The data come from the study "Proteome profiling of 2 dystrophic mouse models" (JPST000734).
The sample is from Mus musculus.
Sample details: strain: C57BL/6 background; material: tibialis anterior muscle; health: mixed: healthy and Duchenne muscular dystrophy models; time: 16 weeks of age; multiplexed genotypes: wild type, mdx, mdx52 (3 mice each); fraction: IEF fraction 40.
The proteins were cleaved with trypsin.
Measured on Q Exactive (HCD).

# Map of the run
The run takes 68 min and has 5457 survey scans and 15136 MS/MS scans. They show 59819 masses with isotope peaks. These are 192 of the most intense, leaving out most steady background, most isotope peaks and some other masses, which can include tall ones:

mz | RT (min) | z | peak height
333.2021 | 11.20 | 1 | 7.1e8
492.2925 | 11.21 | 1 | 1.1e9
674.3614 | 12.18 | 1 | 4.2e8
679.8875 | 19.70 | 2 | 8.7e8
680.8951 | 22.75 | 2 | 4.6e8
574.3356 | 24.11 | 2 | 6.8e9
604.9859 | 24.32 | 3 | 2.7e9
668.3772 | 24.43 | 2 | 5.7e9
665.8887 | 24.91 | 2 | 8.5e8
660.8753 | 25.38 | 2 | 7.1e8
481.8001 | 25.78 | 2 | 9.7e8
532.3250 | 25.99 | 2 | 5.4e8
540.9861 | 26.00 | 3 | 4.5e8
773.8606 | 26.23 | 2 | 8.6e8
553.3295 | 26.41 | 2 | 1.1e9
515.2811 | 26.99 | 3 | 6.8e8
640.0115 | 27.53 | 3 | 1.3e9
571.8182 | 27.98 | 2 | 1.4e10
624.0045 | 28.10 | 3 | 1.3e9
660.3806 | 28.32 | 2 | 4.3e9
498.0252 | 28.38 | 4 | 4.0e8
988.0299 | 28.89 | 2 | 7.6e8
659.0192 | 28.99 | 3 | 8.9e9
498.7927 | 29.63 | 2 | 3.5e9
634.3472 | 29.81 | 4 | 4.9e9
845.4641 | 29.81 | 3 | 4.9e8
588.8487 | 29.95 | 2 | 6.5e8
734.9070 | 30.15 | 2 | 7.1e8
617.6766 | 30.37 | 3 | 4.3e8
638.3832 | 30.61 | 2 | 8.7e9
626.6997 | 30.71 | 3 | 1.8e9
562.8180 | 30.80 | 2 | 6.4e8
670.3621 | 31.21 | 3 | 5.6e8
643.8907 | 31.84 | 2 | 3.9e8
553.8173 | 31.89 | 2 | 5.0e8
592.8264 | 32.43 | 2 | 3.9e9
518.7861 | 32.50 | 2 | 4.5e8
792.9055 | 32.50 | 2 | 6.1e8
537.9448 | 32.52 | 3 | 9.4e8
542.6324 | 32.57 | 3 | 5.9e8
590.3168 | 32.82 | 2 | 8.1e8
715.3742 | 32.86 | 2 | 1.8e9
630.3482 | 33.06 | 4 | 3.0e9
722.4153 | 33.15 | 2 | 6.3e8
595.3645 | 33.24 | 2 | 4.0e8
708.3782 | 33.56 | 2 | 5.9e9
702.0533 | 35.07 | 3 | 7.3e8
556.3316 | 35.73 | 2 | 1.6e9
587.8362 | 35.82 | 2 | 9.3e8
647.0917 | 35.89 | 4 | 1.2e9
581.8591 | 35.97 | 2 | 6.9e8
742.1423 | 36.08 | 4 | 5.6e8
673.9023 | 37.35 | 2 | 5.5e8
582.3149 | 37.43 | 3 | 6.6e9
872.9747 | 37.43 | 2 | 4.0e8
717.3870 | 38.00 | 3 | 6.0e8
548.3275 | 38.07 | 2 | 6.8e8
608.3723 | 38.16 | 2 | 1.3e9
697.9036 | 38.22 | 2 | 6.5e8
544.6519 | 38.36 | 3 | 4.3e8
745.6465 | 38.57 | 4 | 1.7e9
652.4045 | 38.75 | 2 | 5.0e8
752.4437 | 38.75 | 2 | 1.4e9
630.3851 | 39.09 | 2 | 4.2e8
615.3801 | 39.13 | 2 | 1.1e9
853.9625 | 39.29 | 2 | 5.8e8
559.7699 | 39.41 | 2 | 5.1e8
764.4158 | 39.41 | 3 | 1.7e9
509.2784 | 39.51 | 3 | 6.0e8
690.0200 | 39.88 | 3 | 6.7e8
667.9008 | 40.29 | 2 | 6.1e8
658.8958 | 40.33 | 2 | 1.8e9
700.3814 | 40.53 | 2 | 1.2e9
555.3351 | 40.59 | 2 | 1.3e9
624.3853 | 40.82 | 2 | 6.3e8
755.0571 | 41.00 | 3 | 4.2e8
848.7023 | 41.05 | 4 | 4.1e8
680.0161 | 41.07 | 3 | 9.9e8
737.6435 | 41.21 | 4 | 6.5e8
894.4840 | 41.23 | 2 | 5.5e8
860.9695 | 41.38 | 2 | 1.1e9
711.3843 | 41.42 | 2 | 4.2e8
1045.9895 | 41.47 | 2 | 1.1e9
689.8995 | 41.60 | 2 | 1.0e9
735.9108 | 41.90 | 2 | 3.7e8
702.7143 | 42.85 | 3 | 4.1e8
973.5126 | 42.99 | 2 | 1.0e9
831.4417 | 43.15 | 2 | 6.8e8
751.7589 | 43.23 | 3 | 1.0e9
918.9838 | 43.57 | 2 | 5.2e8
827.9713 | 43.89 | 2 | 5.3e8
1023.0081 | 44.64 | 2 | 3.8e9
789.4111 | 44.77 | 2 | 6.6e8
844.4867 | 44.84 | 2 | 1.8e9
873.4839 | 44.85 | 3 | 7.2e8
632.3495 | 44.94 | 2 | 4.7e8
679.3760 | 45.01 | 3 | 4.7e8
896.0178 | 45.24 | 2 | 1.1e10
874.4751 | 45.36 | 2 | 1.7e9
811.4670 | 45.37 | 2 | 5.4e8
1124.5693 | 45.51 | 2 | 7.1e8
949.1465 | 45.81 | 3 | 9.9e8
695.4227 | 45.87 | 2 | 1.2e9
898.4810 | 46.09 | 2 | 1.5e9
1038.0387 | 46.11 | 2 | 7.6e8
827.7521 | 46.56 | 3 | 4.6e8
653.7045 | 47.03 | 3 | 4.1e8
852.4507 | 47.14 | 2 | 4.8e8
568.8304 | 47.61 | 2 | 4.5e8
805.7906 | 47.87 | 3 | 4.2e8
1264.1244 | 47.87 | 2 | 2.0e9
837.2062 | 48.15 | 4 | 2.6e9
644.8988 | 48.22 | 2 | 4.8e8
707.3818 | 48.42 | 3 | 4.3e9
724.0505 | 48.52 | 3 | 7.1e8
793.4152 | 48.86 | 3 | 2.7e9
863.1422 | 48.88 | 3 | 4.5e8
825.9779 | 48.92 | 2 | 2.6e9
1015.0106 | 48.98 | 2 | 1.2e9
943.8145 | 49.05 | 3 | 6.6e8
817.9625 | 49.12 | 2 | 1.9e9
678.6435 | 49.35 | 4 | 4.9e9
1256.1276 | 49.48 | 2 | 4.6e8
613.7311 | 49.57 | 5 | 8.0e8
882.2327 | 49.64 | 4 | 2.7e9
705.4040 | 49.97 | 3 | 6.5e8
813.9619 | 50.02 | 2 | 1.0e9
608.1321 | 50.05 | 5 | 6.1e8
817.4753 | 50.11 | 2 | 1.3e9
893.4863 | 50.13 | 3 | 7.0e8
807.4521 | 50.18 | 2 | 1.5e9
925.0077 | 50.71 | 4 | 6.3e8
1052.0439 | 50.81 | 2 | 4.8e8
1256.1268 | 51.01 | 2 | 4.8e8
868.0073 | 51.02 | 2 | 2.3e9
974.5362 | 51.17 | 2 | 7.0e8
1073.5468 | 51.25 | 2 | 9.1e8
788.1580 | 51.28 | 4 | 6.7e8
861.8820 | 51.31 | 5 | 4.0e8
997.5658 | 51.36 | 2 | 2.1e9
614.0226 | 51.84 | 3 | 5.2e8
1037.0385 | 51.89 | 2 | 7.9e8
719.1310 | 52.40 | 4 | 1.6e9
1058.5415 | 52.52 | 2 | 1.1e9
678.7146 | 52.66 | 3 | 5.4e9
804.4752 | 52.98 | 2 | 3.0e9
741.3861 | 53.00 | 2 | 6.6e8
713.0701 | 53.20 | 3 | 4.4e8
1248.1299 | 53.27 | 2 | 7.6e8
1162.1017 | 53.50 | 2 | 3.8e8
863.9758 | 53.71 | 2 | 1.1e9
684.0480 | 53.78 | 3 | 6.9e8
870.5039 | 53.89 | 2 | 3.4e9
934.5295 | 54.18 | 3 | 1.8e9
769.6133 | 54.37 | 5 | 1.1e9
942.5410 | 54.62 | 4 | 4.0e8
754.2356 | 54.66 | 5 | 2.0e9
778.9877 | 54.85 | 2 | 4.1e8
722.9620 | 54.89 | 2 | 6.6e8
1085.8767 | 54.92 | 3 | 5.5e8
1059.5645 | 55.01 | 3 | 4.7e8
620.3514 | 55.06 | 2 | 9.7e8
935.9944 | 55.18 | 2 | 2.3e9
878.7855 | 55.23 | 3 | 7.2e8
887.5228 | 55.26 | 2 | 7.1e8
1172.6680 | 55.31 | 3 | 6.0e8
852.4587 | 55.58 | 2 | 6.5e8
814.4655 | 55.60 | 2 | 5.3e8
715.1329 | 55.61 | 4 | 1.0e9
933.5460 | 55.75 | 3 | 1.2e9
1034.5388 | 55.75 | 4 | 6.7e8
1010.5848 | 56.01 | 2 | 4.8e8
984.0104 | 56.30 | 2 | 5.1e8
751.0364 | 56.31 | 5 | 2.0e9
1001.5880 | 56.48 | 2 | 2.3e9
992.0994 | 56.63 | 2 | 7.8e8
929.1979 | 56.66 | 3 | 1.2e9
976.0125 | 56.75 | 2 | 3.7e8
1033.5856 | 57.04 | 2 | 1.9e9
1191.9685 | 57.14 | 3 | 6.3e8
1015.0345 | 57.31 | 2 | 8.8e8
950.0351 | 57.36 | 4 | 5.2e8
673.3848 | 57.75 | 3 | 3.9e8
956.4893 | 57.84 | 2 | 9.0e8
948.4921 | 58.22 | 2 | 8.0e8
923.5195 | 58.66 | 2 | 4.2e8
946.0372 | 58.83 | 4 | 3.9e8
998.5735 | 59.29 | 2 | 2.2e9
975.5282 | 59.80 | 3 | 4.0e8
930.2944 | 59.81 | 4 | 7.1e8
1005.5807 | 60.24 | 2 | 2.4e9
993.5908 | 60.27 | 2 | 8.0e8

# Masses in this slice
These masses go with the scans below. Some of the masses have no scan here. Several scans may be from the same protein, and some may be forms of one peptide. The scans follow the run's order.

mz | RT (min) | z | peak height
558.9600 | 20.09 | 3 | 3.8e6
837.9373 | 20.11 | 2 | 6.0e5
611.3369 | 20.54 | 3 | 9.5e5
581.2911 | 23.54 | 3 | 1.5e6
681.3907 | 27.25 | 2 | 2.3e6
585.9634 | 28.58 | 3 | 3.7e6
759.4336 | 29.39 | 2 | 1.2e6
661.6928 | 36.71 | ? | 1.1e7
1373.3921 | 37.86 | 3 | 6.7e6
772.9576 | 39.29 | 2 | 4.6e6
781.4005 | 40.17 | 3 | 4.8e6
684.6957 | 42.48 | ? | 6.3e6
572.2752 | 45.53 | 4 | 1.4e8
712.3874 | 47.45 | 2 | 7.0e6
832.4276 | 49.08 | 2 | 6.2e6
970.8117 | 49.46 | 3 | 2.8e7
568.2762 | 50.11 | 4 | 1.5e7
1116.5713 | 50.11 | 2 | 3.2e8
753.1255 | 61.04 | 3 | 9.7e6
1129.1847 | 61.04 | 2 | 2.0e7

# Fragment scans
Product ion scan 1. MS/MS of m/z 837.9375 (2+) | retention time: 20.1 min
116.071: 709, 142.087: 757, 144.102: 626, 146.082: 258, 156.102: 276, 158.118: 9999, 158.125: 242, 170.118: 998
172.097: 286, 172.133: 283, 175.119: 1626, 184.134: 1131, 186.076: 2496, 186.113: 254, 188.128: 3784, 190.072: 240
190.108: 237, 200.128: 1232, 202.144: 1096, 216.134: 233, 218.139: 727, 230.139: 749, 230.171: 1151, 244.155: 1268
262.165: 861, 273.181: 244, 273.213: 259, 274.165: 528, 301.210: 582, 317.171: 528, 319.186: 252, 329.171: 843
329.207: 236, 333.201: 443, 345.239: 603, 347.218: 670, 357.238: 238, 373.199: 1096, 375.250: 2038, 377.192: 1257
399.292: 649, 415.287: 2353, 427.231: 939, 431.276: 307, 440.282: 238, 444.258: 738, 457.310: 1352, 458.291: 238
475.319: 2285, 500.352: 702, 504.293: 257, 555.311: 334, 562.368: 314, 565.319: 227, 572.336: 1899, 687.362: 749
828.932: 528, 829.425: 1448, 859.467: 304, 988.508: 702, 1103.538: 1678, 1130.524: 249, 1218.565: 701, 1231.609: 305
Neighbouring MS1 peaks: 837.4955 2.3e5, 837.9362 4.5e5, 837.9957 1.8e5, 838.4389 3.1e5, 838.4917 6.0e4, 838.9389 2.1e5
Best candidate: (tmt)-ARN(deam)DESQLSPATR - 99%
Assigned peaks: 175.119 (y1+), 230.171 (cleaved tag), 273.213 (a1+), 301.210 (b1+), 427.231 (y4-NH3+), 440.282 (b2-NH3+), 444.258 (y4+), 457.310 (b2+), 555.311 (b3-NH3+), 572.336 (b3+), 687.362 (b4+), 828.932 (parent-H2O++), 829.425 (parent-NH3++), 859.467 (y8+), 988.508 (y9+), 1103.538 (y10+), 1218.565 (y11+), 1231.609 (b9+)

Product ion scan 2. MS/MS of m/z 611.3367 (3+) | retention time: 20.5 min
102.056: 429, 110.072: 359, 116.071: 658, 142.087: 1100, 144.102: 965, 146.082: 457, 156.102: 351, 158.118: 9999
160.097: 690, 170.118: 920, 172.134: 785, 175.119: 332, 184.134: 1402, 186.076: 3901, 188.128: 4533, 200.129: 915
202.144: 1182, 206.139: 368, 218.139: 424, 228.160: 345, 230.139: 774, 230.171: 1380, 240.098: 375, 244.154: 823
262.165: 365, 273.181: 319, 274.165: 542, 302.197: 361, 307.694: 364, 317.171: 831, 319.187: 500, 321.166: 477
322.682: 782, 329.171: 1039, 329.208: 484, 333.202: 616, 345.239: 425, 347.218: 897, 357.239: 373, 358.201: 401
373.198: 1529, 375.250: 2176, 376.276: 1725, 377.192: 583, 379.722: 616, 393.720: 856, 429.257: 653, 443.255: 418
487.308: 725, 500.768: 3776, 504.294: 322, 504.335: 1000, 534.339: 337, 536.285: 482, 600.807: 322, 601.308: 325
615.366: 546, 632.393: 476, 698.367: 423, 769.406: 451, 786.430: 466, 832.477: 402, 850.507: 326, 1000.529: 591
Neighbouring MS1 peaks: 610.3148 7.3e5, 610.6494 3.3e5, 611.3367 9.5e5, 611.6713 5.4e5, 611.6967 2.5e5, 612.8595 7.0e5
Best candidate: (tmt)-REEAAVDAQ(deam)QQK(tmt) - 99%
Assigned peaks: 102.056 (imm E), 230.171 (cleaved tag), 322.682 (b3++), 358.201 (b4++), 376.276 (y1+), 393.720 (b5++), 443.255 (b6++), 487.308 (y2-NH3+), 500.768 (b7++), 504.335 (y2+), 536.285 (b8++), 600.807 (b9++), 601.308 (b9++ iso1), 615.366 (y3-NH3+), 632.393 (y3+), 698.367 (b4-NH3+), 769.406 (b5-NH3+), 786.430 (b5+), 832.477 (y5+), 1000.529 (b7+)

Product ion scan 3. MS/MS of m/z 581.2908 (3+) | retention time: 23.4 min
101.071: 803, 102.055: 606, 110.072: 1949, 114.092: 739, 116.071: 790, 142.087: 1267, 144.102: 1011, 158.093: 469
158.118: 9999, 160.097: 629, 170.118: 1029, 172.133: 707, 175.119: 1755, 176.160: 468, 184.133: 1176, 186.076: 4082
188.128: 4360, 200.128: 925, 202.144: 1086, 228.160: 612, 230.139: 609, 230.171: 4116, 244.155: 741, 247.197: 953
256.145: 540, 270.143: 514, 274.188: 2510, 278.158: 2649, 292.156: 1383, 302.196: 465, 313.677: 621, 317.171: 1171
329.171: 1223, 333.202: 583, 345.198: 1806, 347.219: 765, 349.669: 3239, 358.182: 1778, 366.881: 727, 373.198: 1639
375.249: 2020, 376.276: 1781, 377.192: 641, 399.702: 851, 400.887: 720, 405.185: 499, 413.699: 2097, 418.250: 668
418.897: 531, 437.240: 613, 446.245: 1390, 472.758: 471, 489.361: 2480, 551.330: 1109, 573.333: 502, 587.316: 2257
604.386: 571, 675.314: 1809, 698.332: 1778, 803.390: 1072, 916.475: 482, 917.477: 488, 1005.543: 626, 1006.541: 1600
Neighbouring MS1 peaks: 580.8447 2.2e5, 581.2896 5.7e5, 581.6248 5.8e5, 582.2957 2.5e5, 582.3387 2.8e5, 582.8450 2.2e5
Best candidate: (tmt)-DTHDQLSEPSEVR - 99%
Assigned peaks: 101.071 (imm Q), 102.055 (imm E), 110.072 (imm H), 158.093 (y1-NH3+), 175.119 (y1+), 230.171 (cleaved tag), 274.188 (y2+), 292.156 (b3++), 345.198 (b1+), 349.669 (b4++), 405.185 (b5-NH3++), 413.699 (b5++), 418.250 (a2+), 446.245 (b2+), 587.316 (y5+), 698.332 (b4+), 803.390 (y7+), 916.475 (y8+), 917.477 (y8+ iso1)

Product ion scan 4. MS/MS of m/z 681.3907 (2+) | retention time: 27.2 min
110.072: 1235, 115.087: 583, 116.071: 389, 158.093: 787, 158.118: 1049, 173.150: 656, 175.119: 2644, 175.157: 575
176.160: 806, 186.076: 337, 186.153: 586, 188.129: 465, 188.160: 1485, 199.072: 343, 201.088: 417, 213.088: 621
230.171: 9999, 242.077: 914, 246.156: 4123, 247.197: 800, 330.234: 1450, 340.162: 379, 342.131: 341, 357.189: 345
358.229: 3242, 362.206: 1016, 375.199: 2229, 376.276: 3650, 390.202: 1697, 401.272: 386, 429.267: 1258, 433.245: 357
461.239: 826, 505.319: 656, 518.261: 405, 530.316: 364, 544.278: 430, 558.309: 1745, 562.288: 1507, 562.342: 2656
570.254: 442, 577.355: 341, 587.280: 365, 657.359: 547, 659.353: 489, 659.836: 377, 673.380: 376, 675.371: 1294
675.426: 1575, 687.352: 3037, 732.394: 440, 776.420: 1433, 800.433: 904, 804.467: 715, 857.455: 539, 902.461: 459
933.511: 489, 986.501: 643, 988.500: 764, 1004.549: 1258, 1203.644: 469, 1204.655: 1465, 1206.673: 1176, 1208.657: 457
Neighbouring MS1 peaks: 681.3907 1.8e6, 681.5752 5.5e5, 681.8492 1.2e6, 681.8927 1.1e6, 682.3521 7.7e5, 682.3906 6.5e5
Best candidate: (tmt)-QAEEIGEK(tmt) - 99%
Assigned peaks: 230.171 (cleaved tag), 330.234 (a1+), 358.229 (b1+), 376.276 (y1+), 401.272 (a2+), 429.267 (b2+), 505.319 (y2+), 530.316 (a3+), 558.309 (b3+), 562.342 (y3+), 659.353 (a4+), 675.426 (y4+), 687.352 (b4+), 800.433 (b5+), 804.467 (y5+), 857.455 (b6+), 933.511 (y6+), 986.501 (b7+), 1004.549 (y7+)
Likely co-fragmented peptide: (tmt)-C(cam)ATITPDEAR (2+), giving 175.119 (y1+), 246.156 (y2+), 375.199 (y3+), 461.239 (b2+), 562.288 (b3+), 587.280 (y5+), 675.371 (b4+), 776.420 (b5+), 902.461 (y8+), 988.500 (b7+)

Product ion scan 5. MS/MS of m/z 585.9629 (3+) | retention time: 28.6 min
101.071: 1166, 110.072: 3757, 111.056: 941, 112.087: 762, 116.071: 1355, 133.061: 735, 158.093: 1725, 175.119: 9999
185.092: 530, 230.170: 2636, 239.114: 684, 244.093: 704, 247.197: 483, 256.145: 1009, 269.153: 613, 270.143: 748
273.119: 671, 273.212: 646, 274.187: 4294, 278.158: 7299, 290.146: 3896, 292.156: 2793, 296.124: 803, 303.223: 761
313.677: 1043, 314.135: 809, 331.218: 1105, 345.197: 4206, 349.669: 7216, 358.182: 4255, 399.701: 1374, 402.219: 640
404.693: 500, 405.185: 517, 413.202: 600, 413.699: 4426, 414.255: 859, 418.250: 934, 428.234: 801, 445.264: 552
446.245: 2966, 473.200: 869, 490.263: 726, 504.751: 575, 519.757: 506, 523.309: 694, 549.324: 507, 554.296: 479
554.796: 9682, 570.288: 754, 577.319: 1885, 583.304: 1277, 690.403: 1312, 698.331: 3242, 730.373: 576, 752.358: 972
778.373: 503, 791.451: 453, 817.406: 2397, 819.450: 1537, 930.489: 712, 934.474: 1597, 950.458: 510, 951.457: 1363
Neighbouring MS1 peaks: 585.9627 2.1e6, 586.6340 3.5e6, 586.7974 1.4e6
Compared with scan 3, this peptide measures about 14.02 Da heavier. Shared peaks include scan 3's b1+, b2+, b3++, b4+, b4++, b5++, y1+ and y2+. Shifted by that mass: scan 3's y7+ to 817.406, y8+ to 930.489.
Best candidate: (tmt)-DTHDQLSE(me)PSEVR - 90%
Assigned peaks: 101.071 (imm Q), 110.072 (imm H), 112.087 (imm R-NH3), 158.093 (y1-NH3+), 175.119 (y1+), 185.092 (int PS), 230.170 (cleaved tag), 239.114 (int TH), 244.093 (int DQ), 274.187 (y2+), 292.156 (b3++), 296.124 (int PSE-H2O), 314.135 (int PSE), 345.197 (b1+), 349.669 (b4++), 404.693 (b5-H2O++), 405.185 (b5-NH3++), 413.202 (int PSEV), 413.699 (b5++), 418.250 (a2+), 428.234 (b2-H2O+), 446.245 (b2+), 490.263 (y4+), 504.751 (b7-H2O++), 570.288 (y5-NH3+), 583.304 (b3+), 698.331 (b4+), 730.373 (y6+), 817.406 (y7+), 930.489 (y8+)

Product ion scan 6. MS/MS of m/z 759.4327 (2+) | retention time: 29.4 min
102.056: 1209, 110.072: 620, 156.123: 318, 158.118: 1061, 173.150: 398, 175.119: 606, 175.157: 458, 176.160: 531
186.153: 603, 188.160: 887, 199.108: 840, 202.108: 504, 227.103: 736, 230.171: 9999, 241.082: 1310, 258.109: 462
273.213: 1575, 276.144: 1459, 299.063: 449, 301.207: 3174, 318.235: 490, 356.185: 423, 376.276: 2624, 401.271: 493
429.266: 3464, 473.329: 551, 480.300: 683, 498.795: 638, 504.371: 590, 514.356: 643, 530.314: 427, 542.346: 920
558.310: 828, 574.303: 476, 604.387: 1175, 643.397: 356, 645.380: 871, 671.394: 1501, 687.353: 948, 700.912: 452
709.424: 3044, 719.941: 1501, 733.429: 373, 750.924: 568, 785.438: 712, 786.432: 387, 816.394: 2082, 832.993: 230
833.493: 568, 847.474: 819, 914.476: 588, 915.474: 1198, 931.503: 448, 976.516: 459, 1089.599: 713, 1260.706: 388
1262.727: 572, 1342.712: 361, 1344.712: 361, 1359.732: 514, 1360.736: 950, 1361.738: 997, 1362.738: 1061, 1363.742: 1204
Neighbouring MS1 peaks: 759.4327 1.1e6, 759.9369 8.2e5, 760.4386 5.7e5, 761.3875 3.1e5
Best candidate: (tmt)-AQLENEK(succ)K(tmt) - 90%
Assigned peaks: 102.056 (imm E), 230.171 (cleaved tag), 273.213 (a1+), 301.207 (b1+), 376.276 (y1+), 401.271 (a2+), 429.266 (b2+), 514.356 (a3+), 542.346 (b3+), 604.387 (y2+), 643.397 (a4+), 671.394 (b4+), 733.429 (y3+), 750.924 (parent-NH3++), 785.438 (b5+), 847.474 (y4+), 914.476 (b6+), 976.516 (y5+), 1089.599 (y6+)

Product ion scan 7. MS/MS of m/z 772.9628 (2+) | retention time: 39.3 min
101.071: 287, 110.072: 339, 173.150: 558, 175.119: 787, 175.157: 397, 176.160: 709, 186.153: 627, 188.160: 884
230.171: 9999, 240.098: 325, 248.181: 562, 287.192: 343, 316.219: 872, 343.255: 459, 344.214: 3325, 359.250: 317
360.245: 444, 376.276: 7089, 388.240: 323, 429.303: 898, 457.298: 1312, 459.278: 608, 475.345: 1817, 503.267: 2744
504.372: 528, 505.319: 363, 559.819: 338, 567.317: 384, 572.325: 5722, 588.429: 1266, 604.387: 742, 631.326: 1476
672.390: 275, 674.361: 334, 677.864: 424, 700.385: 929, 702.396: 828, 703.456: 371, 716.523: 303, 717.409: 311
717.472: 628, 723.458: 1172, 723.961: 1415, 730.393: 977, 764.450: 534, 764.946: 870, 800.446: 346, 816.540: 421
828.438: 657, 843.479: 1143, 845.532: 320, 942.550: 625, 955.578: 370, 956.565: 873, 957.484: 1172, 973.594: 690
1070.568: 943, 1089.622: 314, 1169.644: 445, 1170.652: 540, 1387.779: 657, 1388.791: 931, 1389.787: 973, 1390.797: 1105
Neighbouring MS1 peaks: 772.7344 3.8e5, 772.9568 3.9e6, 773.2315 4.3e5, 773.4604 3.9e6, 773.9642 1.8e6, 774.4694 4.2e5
Best candidate: (tmt)-NLDQQELVK(tmt) - 90%
Assigned peaks: 101.071 (imm Q), 230.171 (cleaved tag), 316.219 (a1+), 344.214 (b1+), 359.250 (y1-NH3+), 376.276 (y1+), 429.303 (a2+), 457.298 (b2+), 475.345 (y2+), 572.325 (b3+), 588.429 (y3+), 672.390 (a4+), 700.385 (b4+), 717.472 (y4+), 764.450 (parent-NH3++), 764.946 (parent-NH3++ iso1), 800.446 (a5+), 828.438 (b5+), 845.532 (y5+), 955.578 (y6-H2O+), 956.565 (y6-NH3+), 957.484 (b6+), 973.594 (y6+), 1070.568 (b7+), 1169.644 (b8+), 1170.652 (b8+ iso1)

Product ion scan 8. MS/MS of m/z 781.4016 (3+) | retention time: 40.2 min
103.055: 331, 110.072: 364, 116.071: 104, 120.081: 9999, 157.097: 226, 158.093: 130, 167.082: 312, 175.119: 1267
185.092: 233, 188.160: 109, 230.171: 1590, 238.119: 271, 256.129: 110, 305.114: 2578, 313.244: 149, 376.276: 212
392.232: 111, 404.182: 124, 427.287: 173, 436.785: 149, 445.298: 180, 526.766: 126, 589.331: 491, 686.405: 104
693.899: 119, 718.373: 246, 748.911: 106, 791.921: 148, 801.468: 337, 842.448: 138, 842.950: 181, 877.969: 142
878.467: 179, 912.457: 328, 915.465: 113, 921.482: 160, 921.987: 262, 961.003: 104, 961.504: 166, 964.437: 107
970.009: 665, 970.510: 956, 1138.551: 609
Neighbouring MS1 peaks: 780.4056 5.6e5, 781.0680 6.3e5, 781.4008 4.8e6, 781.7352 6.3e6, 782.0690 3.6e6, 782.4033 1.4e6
Best candidate: (tmt)-GFVPSATSK(succ)PEGHESLVDR - 40%
Assigned peaks: 110.072 (imm H), 120.081 (imm F), 157.097 (int PS-CO), 158.093 (y1-NH3+), 167.082 (int PS-H2O), 175.119 (y1+), 185.092 (int PS), 230.171 (cleaved tag), 238.119 (int PSA-H2O), 256.129 (int PSA), 589.331 (y5+), 718.373 (y6+), 912.457 (y8+), 1138.551 (y10+)

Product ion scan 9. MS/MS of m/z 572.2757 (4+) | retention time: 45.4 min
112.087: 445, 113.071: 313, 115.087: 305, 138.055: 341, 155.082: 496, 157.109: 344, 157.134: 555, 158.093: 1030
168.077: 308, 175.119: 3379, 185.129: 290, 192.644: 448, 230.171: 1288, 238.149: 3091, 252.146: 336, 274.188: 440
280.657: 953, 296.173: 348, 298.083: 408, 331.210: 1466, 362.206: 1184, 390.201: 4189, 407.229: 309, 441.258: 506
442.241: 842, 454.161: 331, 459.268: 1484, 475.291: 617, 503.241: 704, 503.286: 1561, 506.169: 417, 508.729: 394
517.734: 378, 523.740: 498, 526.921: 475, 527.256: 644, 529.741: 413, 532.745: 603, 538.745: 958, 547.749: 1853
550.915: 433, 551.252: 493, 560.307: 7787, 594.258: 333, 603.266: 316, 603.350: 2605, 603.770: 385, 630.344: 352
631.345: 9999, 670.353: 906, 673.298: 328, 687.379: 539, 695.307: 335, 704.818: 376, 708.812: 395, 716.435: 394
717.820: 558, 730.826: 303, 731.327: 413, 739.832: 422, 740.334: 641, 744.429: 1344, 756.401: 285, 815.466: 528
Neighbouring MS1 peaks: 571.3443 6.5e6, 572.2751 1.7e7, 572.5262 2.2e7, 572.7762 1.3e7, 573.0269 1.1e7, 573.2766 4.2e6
Best candidate: (tmt)-C(cam)IGAIAM(ox)TEPGAGSDLQGVR with a calcium ion in place of two protons (+37.947 Da) (unlocalised) - 80%; or (tmt)-C(cam)IGAIAMTEP(ox)GAGSDLQGVR plus a calcium ion in place of two protons (+37.947 Da), site not determined - 5%
Assigned peaks, taking the likeliest candidate: 112.087 (imm R-NH3), 155.082 (int PG), 157.109 (y1-H2O+), 157.134 (int AI-CO), 158.093 (y1-NH3+), 175.119 (y1+), 185.129 (int AI), 230.171 (cleaved tag), 274.188 (y2+), 331.210 (y3+), 362.206 (a1+), 390.201 (b1+), 441.258 (y4-H2O+), 442.241 (y4-NH3+), 459.268 (y4+), 475.291 (a2+), 503.286 (b2+), 538.745 (y11-H2O++), 547.749 (y11++), 560.307 (b3+), 603.266 (y12-H2O++), 603.350 (a4+), 603.770 (y12-H2O++ iso1), 631.345 (b4+), 716.435 (a5+), 744.429 (b5+), 815.466 (b6+)

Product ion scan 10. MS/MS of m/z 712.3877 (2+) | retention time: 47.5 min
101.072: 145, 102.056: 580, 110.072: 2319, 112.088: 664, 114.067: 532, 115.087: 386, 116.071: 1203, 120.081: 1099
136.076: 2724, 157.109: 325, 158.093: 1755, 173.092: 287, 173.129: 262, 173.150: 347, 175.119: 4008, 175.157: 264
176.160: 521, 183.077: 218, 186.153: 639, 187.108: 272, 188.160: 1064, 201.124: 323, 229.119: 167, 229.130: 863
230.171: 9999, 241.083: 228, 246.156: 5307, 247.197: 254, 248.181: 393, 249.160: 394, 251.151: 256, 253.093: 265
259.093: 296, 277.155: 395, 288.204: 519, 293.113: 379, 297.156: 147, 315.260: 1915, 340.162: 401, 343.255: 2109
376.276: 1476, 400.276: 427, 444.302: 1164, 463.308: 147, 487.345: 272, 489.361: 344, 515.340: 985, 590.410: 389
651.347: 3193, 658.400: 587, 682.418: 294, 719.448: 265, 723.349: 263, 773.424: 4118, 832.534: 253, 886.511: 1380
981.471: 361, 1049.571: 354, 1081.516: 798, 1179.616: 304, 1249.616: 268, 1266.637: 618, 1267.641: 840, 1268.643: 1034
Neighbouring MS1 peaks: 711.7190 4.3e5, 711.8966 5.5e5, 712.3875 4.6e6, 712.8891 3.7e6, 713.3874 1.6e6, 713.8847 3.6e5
Best candidate: (tmt)-LTAE(me)DLYEAR - 90%
Assigned peaks: 102.056 (imm E), 112.088 (imm R-NH3), 136.076 (imm Y), 157.109 (y1-H2O+), 158.093 (y1-NH3+), 173.092 (int TA), 175.119 (y1+), 201.124 (int DL-CO), 229.119 (int DL), 229.130 (y2-NH3+), 230.171 (cleaved tag), 241.083 (int E(me)D-H2O), 246.156 (y2+), 249.160 (int LY-CO), 259.093 (int E(me)D), 277.155 (int LY), 293.113 (int YE), 315.260 (a1+), 343.255 (b1+), 444.302 (b2+), 487.345 (a3+), 515.340 (b3+), 651.347 (y5+), 658.400 (b4+), 773.424 (b5+), 886.511 (b6+), 1049.571 (b7+), 1081.516 (y9+)

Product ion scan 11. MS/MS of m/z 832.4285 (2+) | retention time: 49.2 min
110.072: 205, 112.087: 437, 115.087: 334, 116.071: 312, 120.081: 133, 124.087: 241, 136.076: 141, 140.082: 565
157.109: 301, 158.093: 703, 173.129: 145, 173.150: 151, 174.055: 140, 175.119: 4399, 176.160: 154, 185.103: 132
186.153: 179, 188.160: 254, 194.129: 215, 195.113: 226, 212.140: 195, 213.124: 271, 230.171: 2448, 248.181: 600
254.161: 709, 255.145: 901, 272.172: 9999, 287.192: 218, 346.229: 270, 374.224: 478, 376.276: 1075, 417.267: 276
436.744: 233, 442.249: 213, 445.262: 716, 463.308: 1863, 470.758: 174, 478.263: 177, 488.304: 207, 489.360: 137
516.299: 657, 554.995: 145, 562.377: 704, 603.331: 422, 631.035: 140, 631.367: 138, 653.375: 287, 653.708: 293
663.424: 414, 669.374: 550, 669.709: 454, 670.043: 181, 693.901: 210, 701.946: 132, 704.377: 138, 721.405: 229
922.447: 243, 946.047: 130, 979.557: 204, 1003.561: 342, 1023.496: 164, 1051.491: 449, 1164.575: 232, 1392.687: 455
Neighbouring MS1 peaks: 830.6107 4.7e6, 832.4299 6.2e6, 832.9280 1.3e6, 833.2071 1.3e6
Best candidate: (tmt)-GSAASTW(diox)ELLDPR - 90%
Assigned peaks: 112.087 (imm R-NH3), 157.109 (y1-H2O+), 158.093 (y1-NH3+), 175.119 (y1+), 230.171 (cleaved tag), 254.161 (y2-H2O+), 255.145 (y2-NH3+), 272.172 (y2+), 287.192 (b1+), 346.229 (a2+), 374.224 (b2+), 417.267 (a3+), 445.262 (b3+), 488.304 (a4+), 516.299 (b4+), 603.331 (b5+), 704.377 (b6+), 922.447 (b7+), 1023.496 (a8+), 1051.491 (b8+), 1164.575 (b9+), 1392.687 (b11+)

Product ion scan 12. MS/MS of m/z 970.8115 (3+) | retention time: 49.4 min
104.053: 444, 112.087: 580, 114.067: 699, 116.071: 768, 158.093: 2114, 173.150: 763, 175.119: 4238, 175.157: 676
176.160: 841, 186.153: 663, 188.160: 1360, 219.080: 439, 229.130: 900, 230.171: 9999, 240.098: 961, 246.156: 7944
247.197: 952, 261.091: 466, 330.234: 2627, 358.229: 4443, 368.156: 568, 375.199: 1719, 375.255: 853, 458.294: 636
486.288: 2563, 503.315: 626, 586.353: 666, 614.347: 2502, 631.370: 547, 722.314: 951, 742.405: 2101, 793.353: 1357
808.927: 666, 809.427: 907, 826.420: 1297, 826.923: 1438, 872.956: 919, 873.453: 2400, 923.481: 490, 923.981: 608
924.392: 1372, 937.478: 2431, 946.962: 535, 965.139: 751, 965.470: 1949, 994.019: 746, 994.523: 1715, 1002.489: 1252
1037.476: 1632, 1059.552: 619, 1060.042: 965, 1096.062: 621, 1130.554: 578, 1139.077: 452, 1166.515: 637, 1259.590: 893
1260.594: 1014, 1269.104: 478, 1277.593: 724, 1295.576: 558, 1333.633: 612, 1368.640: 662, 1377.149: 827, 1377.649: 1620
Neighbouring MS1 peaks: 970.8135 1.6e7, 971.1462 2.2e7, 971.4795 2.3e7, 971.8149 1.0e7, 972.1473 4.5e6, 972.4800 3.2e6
Best candidate: (tmt)-QQQQMEQEK(tmt)QELMASMEEAR - 99%
Assigned peaks: 104.053 (imm M), 112.087 (imm R-NH3), 158.093 (y1-NH3+), 175.119 (y1+), 219.080 (int SM), 229.130 (y2-NH3+), 230.171 (cleaved tag), 246.156 (y2+), 261.091 (int ME), 330.234 (a1+), 358.229 (b1+), 375.199 (y3+), 458.294 (a2+), 486.288 (b2+), 586.353 (a3+), 614.347 (b3+), 722.314 (y6+), 742.405 (b4+), 793.353 (y7+), 808.927 (b9++), 809.427 (b9++ iso1), 826.420 (y12++), 826.923 (y12++ iso1), 872.956 (b10++), 873.453 (b5+), 924.392 (y8+), 937.478 (b11++), 965.139 (parent-NH3+++), 965.470 (parent-NH3+++ iso1), 994.019 (b12++), 994.523 (b12++ iso1), 1002.489 (b6+), 1037.476 (y9+), 1130.554 (b7+), 1166.515 (y10+), 1259.590 (b8+), 1260.594 (b8+ iso1)

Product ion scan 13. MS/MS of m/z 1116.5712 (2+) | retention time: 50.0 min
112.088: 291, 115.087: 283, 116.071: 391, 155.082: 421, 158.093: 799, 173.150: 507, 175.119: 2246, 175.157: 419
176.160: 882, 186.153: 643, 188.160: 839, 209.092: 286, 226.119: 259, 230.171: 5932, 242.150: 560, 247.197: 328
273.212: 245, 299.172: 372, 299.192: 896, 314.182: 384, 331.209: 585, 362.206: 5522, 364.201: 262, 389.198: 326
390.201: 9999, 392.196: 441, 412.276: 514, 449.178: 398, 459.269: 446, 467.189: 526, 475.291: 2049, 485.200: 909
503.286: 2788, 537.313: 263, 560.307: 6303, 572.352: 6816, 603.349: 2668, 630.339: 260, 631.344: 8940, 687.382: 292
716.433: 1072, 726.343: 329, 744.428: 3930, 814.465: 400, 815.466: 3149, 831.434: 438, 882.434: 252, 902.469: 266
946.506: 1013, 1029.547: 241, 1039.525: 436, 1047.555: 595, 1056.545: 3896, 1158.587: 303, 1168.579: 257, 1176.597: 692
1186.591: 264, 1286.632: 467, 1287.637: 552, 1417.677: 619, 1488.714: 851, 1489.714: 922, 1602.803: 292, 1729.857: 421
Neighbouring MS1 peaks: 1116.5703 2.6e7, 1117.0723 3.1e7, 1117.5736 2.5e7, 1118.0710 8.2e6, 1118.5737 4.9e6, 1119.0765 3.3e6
Best candidate: (tmt)-C(cam)IGAIAMTEPGAGSDLQGVR - 99%
Assigned peaks: 112.088 (imm R-NH3), 155.082 (int PG), 158.093 (y1-NH3+), 175.119 (y1+), 226.119 (int PGA), 230.171 (cleaved tag), 242.150 (int LQ), 299.172 (int LQG), 314.182 (y3-NH3+), 331.209 (y3+), 362.206 (a1+), 390.201 (b1+), 459.269 (y4+), 475.291 (a2+), 485.200 (int PGAGSD), 503.286 (b2+), 560.307 (b3+), 572.352 (y5+), 603.349 (a4+), 631.344 (b4+), 687.382 (y6+), 716.433 (a5+), 744.428 (b5+), 815.466 (b6+), 831.434 (y8+), 902.469 (y9+), 946.506 (b7+), 1029.547 (b8-H2O+), 1039.525 (y11-NH3+), 1047.555 (b8+), 1056.545 (y11+), 1158.587 (b9-H2O+), 1176.597 (b9+), 1286.632 (y13+), 1287.637 (y13+ iso1), 1417.677 (y14+), 1488.714 (y15+), 1489.714 (y15+ iso1), 1729.857 (y18+)

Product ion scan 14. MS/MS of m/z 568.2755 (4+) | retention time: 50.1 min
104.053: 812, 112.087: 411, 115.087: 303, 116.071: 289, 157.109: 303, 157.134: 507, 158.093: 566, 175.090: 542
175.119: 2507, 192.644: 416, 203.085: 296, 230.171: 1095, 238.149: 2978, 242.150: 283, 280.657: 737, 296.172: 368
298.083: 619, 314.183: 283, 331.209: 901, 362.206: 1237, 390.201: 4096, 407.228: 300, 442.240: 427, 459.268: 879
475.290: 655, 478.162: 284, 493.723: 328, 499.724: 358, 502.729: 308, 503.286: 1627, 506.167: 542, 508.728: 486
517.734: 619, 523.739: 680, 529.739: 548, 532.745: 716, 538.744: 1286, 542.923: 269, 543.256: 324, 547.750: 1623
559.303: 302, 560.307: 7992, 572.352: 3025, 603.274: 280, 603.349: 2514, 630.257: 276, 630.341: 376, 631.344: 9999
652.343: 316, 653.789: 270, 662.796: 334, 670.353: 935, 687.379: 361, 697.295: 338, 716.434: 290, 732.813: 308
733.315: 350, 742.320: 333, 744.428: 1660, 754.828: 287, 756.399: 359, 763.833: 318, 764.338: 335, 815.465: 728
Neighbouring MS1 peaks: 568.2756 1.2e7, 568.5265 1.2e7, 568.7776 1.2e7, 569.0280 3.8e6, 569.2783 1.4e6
Relative to scan 13, the neutral mass is about 37.95 Da heavier. Shared peaks include scan 13's b3+, b4+, b5+, b6+, y1+, y3+, y4+ and y5+.
Best candidate: (tmt)-C(cam)IGAIAMTEPGAGSDLQGVR plus a calcium ion in place of two protons (+37.947 Da), site not determined - 90%
Assigned peaks: 104.053 (imm M), 112.087 (imm R-NH3), 157.109 (y1-H2O+), 158.093 (y1-NH3+), 175.090 (int AM-CO), 175.119 (y1+), 203.085 (int AM), 230.171 (cleaved tag), 242.150 (int LQ), 314.183 (y3-NH3+), 331.209 (y3+), 362.206 (a1+), 390.201 (b1+), 442.240 (y4-NH3+), 459.268 (y4+), 475.290 (a2+), 503.286 (b2+), 538.744 (y11-H2O++), 547.750 (y11++), 560.307 (b3+), 572.352 (y5+), 603.349 (a4+), 631.344 (b4+), 653.789 (y13-H2O++), 662.796 (y13++), 716.434 (a5+), 744.428 (b5+), 754.828 (y15-H2O++), 763.833 (y15++), 764.338 (y15++ iso1), 815.465 (b6+)

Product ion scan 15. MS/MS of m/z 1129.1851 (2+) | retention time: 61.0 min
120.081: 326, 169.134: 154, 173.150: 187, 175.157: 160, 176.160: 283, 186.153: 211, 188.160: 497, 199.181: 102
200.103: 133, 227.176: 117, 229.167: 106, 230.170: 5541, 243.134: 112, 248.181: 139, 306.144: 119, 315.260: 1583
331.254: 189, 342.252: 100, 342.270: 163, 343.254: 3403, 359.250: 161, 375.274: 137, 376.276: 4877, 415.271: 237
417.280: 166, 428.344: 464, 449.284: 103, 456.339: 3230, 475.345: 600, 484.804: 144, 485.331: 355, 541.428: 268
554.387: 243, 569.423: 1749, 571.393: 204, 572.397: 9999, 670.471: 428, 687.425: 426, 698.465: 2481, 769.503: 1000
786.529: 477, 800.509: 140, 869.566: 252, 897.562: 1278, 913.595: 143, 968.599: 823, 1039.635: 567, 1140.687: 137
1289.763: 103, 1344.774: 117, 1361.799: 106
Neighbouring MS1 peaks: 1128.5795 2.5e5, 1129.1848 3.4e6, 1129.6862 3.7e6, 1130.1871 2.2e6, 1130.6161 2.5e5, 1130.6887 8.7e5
Best candidate: (tmt)-LLLEAQAATGFLLDPVK(tmt) - 99%
Assigned peaks: 120.081 (imm F), 199.181 (int LL-CO), 200.103 (int AQ), 227.176 (int LL), 230.170 (cleaved tag), 243.134 (int LE), 306.144 (int TGF), 315.260 (a1+), 343.254 (b1+), 359.250 (y1-NH3+), 376.276 (y1+), 428.344 (a2+), 456.339 (b2+), 475.345 (y2+), 541.428 (a3+), 554.387 (y3-H2O+), 569.423 (b3+), 572.397 (y3+), 670.471 (a4+), 687.425 (y4+), 698.465 (b4+), 769.503 (b5+), 800.509 (y5+), 869.566 (a6+), 897.562 (b6+), 913.595 (y6+), 968.599 (b7+), 1039.635 (b8+), 1140.687 (b9+), 1289.763 (y10+), 1344.774 (b11+)

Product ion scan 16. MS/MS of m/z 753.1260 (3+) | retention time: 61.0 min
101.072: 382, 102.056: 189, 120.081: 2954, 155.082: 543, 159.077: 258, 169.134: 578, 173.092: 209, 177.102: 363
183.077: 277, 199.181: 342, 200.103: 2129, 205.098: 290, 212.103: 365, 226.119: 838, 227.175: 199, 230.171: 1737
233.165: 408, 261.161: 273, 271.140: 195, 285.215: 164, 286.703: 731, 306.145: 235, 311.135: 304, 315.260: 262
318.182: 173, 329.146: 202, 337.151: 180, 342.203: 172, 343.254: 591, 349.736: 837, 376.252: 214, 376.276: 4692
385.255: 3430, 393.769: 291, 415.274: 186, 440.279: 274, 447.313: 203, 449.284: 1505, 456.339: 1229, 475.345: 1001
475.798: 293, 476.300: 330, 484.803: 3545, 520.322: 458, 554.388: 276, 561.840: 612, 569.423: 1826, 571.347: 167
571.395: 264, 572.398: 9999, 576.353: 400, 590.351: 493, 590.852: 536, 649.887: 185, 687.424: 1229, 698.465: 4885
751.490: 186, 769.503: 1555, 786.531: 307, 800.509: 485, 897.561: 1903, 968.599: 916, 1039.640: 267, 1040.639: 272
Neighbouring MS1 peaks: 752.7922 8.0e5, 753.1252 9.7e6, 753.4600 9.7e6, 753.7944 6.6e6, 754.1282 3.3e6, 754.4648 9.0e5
Same neutral mass as scan 15, in a different charge state and at about the same time. Shared peaks include scan 15's b6+, b7+, b8+, y1+, y2+, y3+, y4+ and y5+.
Best candidate: (tmt)-LLLEAQAATGFLLDPVK(tmt) - 99%
Assigned peaks: 101.072 (imm Q), 102.056 (imm E), 120.081 (imm F), 155.082 (int AT-H2O), 159.077 (int TG), 173.092 (int AT), 177.102 (int GF-CO), 199.181 (int LL-CO), 200.103 (int AQ), 205.098 (int GF), 227.175 (int LL), 230.171 (cleaved tag), 233.165 (int FL-CO), 261.161 (int FL), 271.140 (int AQA), 286.703 (y3++), 306.145 (int TGF), 311.135 (int EAQ-H2O), 315.260 (a1+), 318.182 (int GFL), 329.146 (int EAQ), 342.203 (int LLD), 343.254 (b1+), 376.276 (y1+), 456.339 (b2+), 475.345 (y2+), 554.388 (y3-H2O+), 569.423 (b3+), 572.398 (y3+), 687.424 (y4+), 698.465 (b4+), 751.490 (b5-H2O+), 769.503 (b5+), 800.509 (y5+), 897.561 (b6+), 968.599 (b7+), 1039.640 (b8+), 1040.639 (b8+ iso1)

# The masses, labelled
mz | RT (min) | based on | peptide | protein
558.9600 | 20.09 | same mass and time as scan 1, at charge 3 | (tmt)-ARN(deam)DESQLSPATR | Plec
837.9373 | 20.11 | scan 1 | (tmt)-ARN(deam)DESQLSPATR | Plec
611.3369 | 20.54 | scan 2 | (tmt)-REEAAVDAQ(deam)QQK(tmt) | Plec
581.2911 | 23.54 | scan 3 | (tmt)-DTHDQLSEPSEVR | Plec
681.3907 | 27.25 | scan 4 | (tmt)-QAEEIGEK(tmt) | Plec
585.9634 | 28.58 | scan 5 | (tmt)-DTHDQLSE(me)PSEVR | Plec
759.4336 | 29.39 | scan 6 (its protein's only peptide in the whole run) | (tmt)-AQLENEK(succ)K(tmt) | Rdx (rests on one peptide)
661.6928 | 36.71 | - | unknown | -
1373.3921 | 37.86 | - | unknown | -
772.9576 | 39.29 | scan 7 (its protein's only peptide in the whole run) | (tmt)-NLDQQELVK(tmt) | Rnf166 (rests on one peptide)
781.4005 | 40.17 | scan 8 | (tmt)-GFVPSATSK(succ)PEGHESLVDR (only a guess) | Vars1, if the peptide is right
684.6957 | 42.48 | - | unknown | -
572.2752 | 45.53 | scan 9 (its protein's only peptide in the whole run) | (tmt)-C(cam)IGAIAM(ox)TEPGAGSDLQGVR with a calcium ion in place of two protons (+37.947 Da); the site is not settled (site uncertain) | Acadl (rests on one peptide)
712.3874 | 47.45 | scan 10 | (tmt)-LTAE(me)DLYEAR | Plec
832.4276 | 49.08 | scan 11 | (tmt)-GSAASTW(diox)ELLDPR | Cars2
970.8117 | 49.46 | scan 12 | (tmt)-QQQQMEQEK(tmt)QELMASMEEAR | Plec
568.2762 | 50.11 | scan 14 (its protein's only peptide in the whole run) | (tmt)-C(cam)IGAIAMTEPGAGSDLQGVR plus a calcium ion in place of two protons (+37.947 Da), site not determined | Acadl (rests on one peptide)
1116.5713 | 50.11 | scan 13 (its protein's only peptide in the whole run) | (tmt)-C(cam)IGAIAMTEPGAGSDLQGVR | Acadl (rests on one peptide)
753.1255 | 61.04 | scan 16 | (tmt)-LLLEAQAATGFLLDPVK(tmt) | Plec
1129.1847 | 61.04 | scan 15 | (tmt)-LLLEAQAATGFLLDPVK(tmt) | Plec

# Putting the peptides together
- Scans 1, 2, 3, 4, 5, 10, 12, 15 and 16: 7 peptides of Plectin (Plec, Q9QXS1). These scans cover residues 720-732, 1549-1560, 2554-2561, 2682-2701, 3791-3800, 3866-3882 and 3976-3988 of its 4691 residues.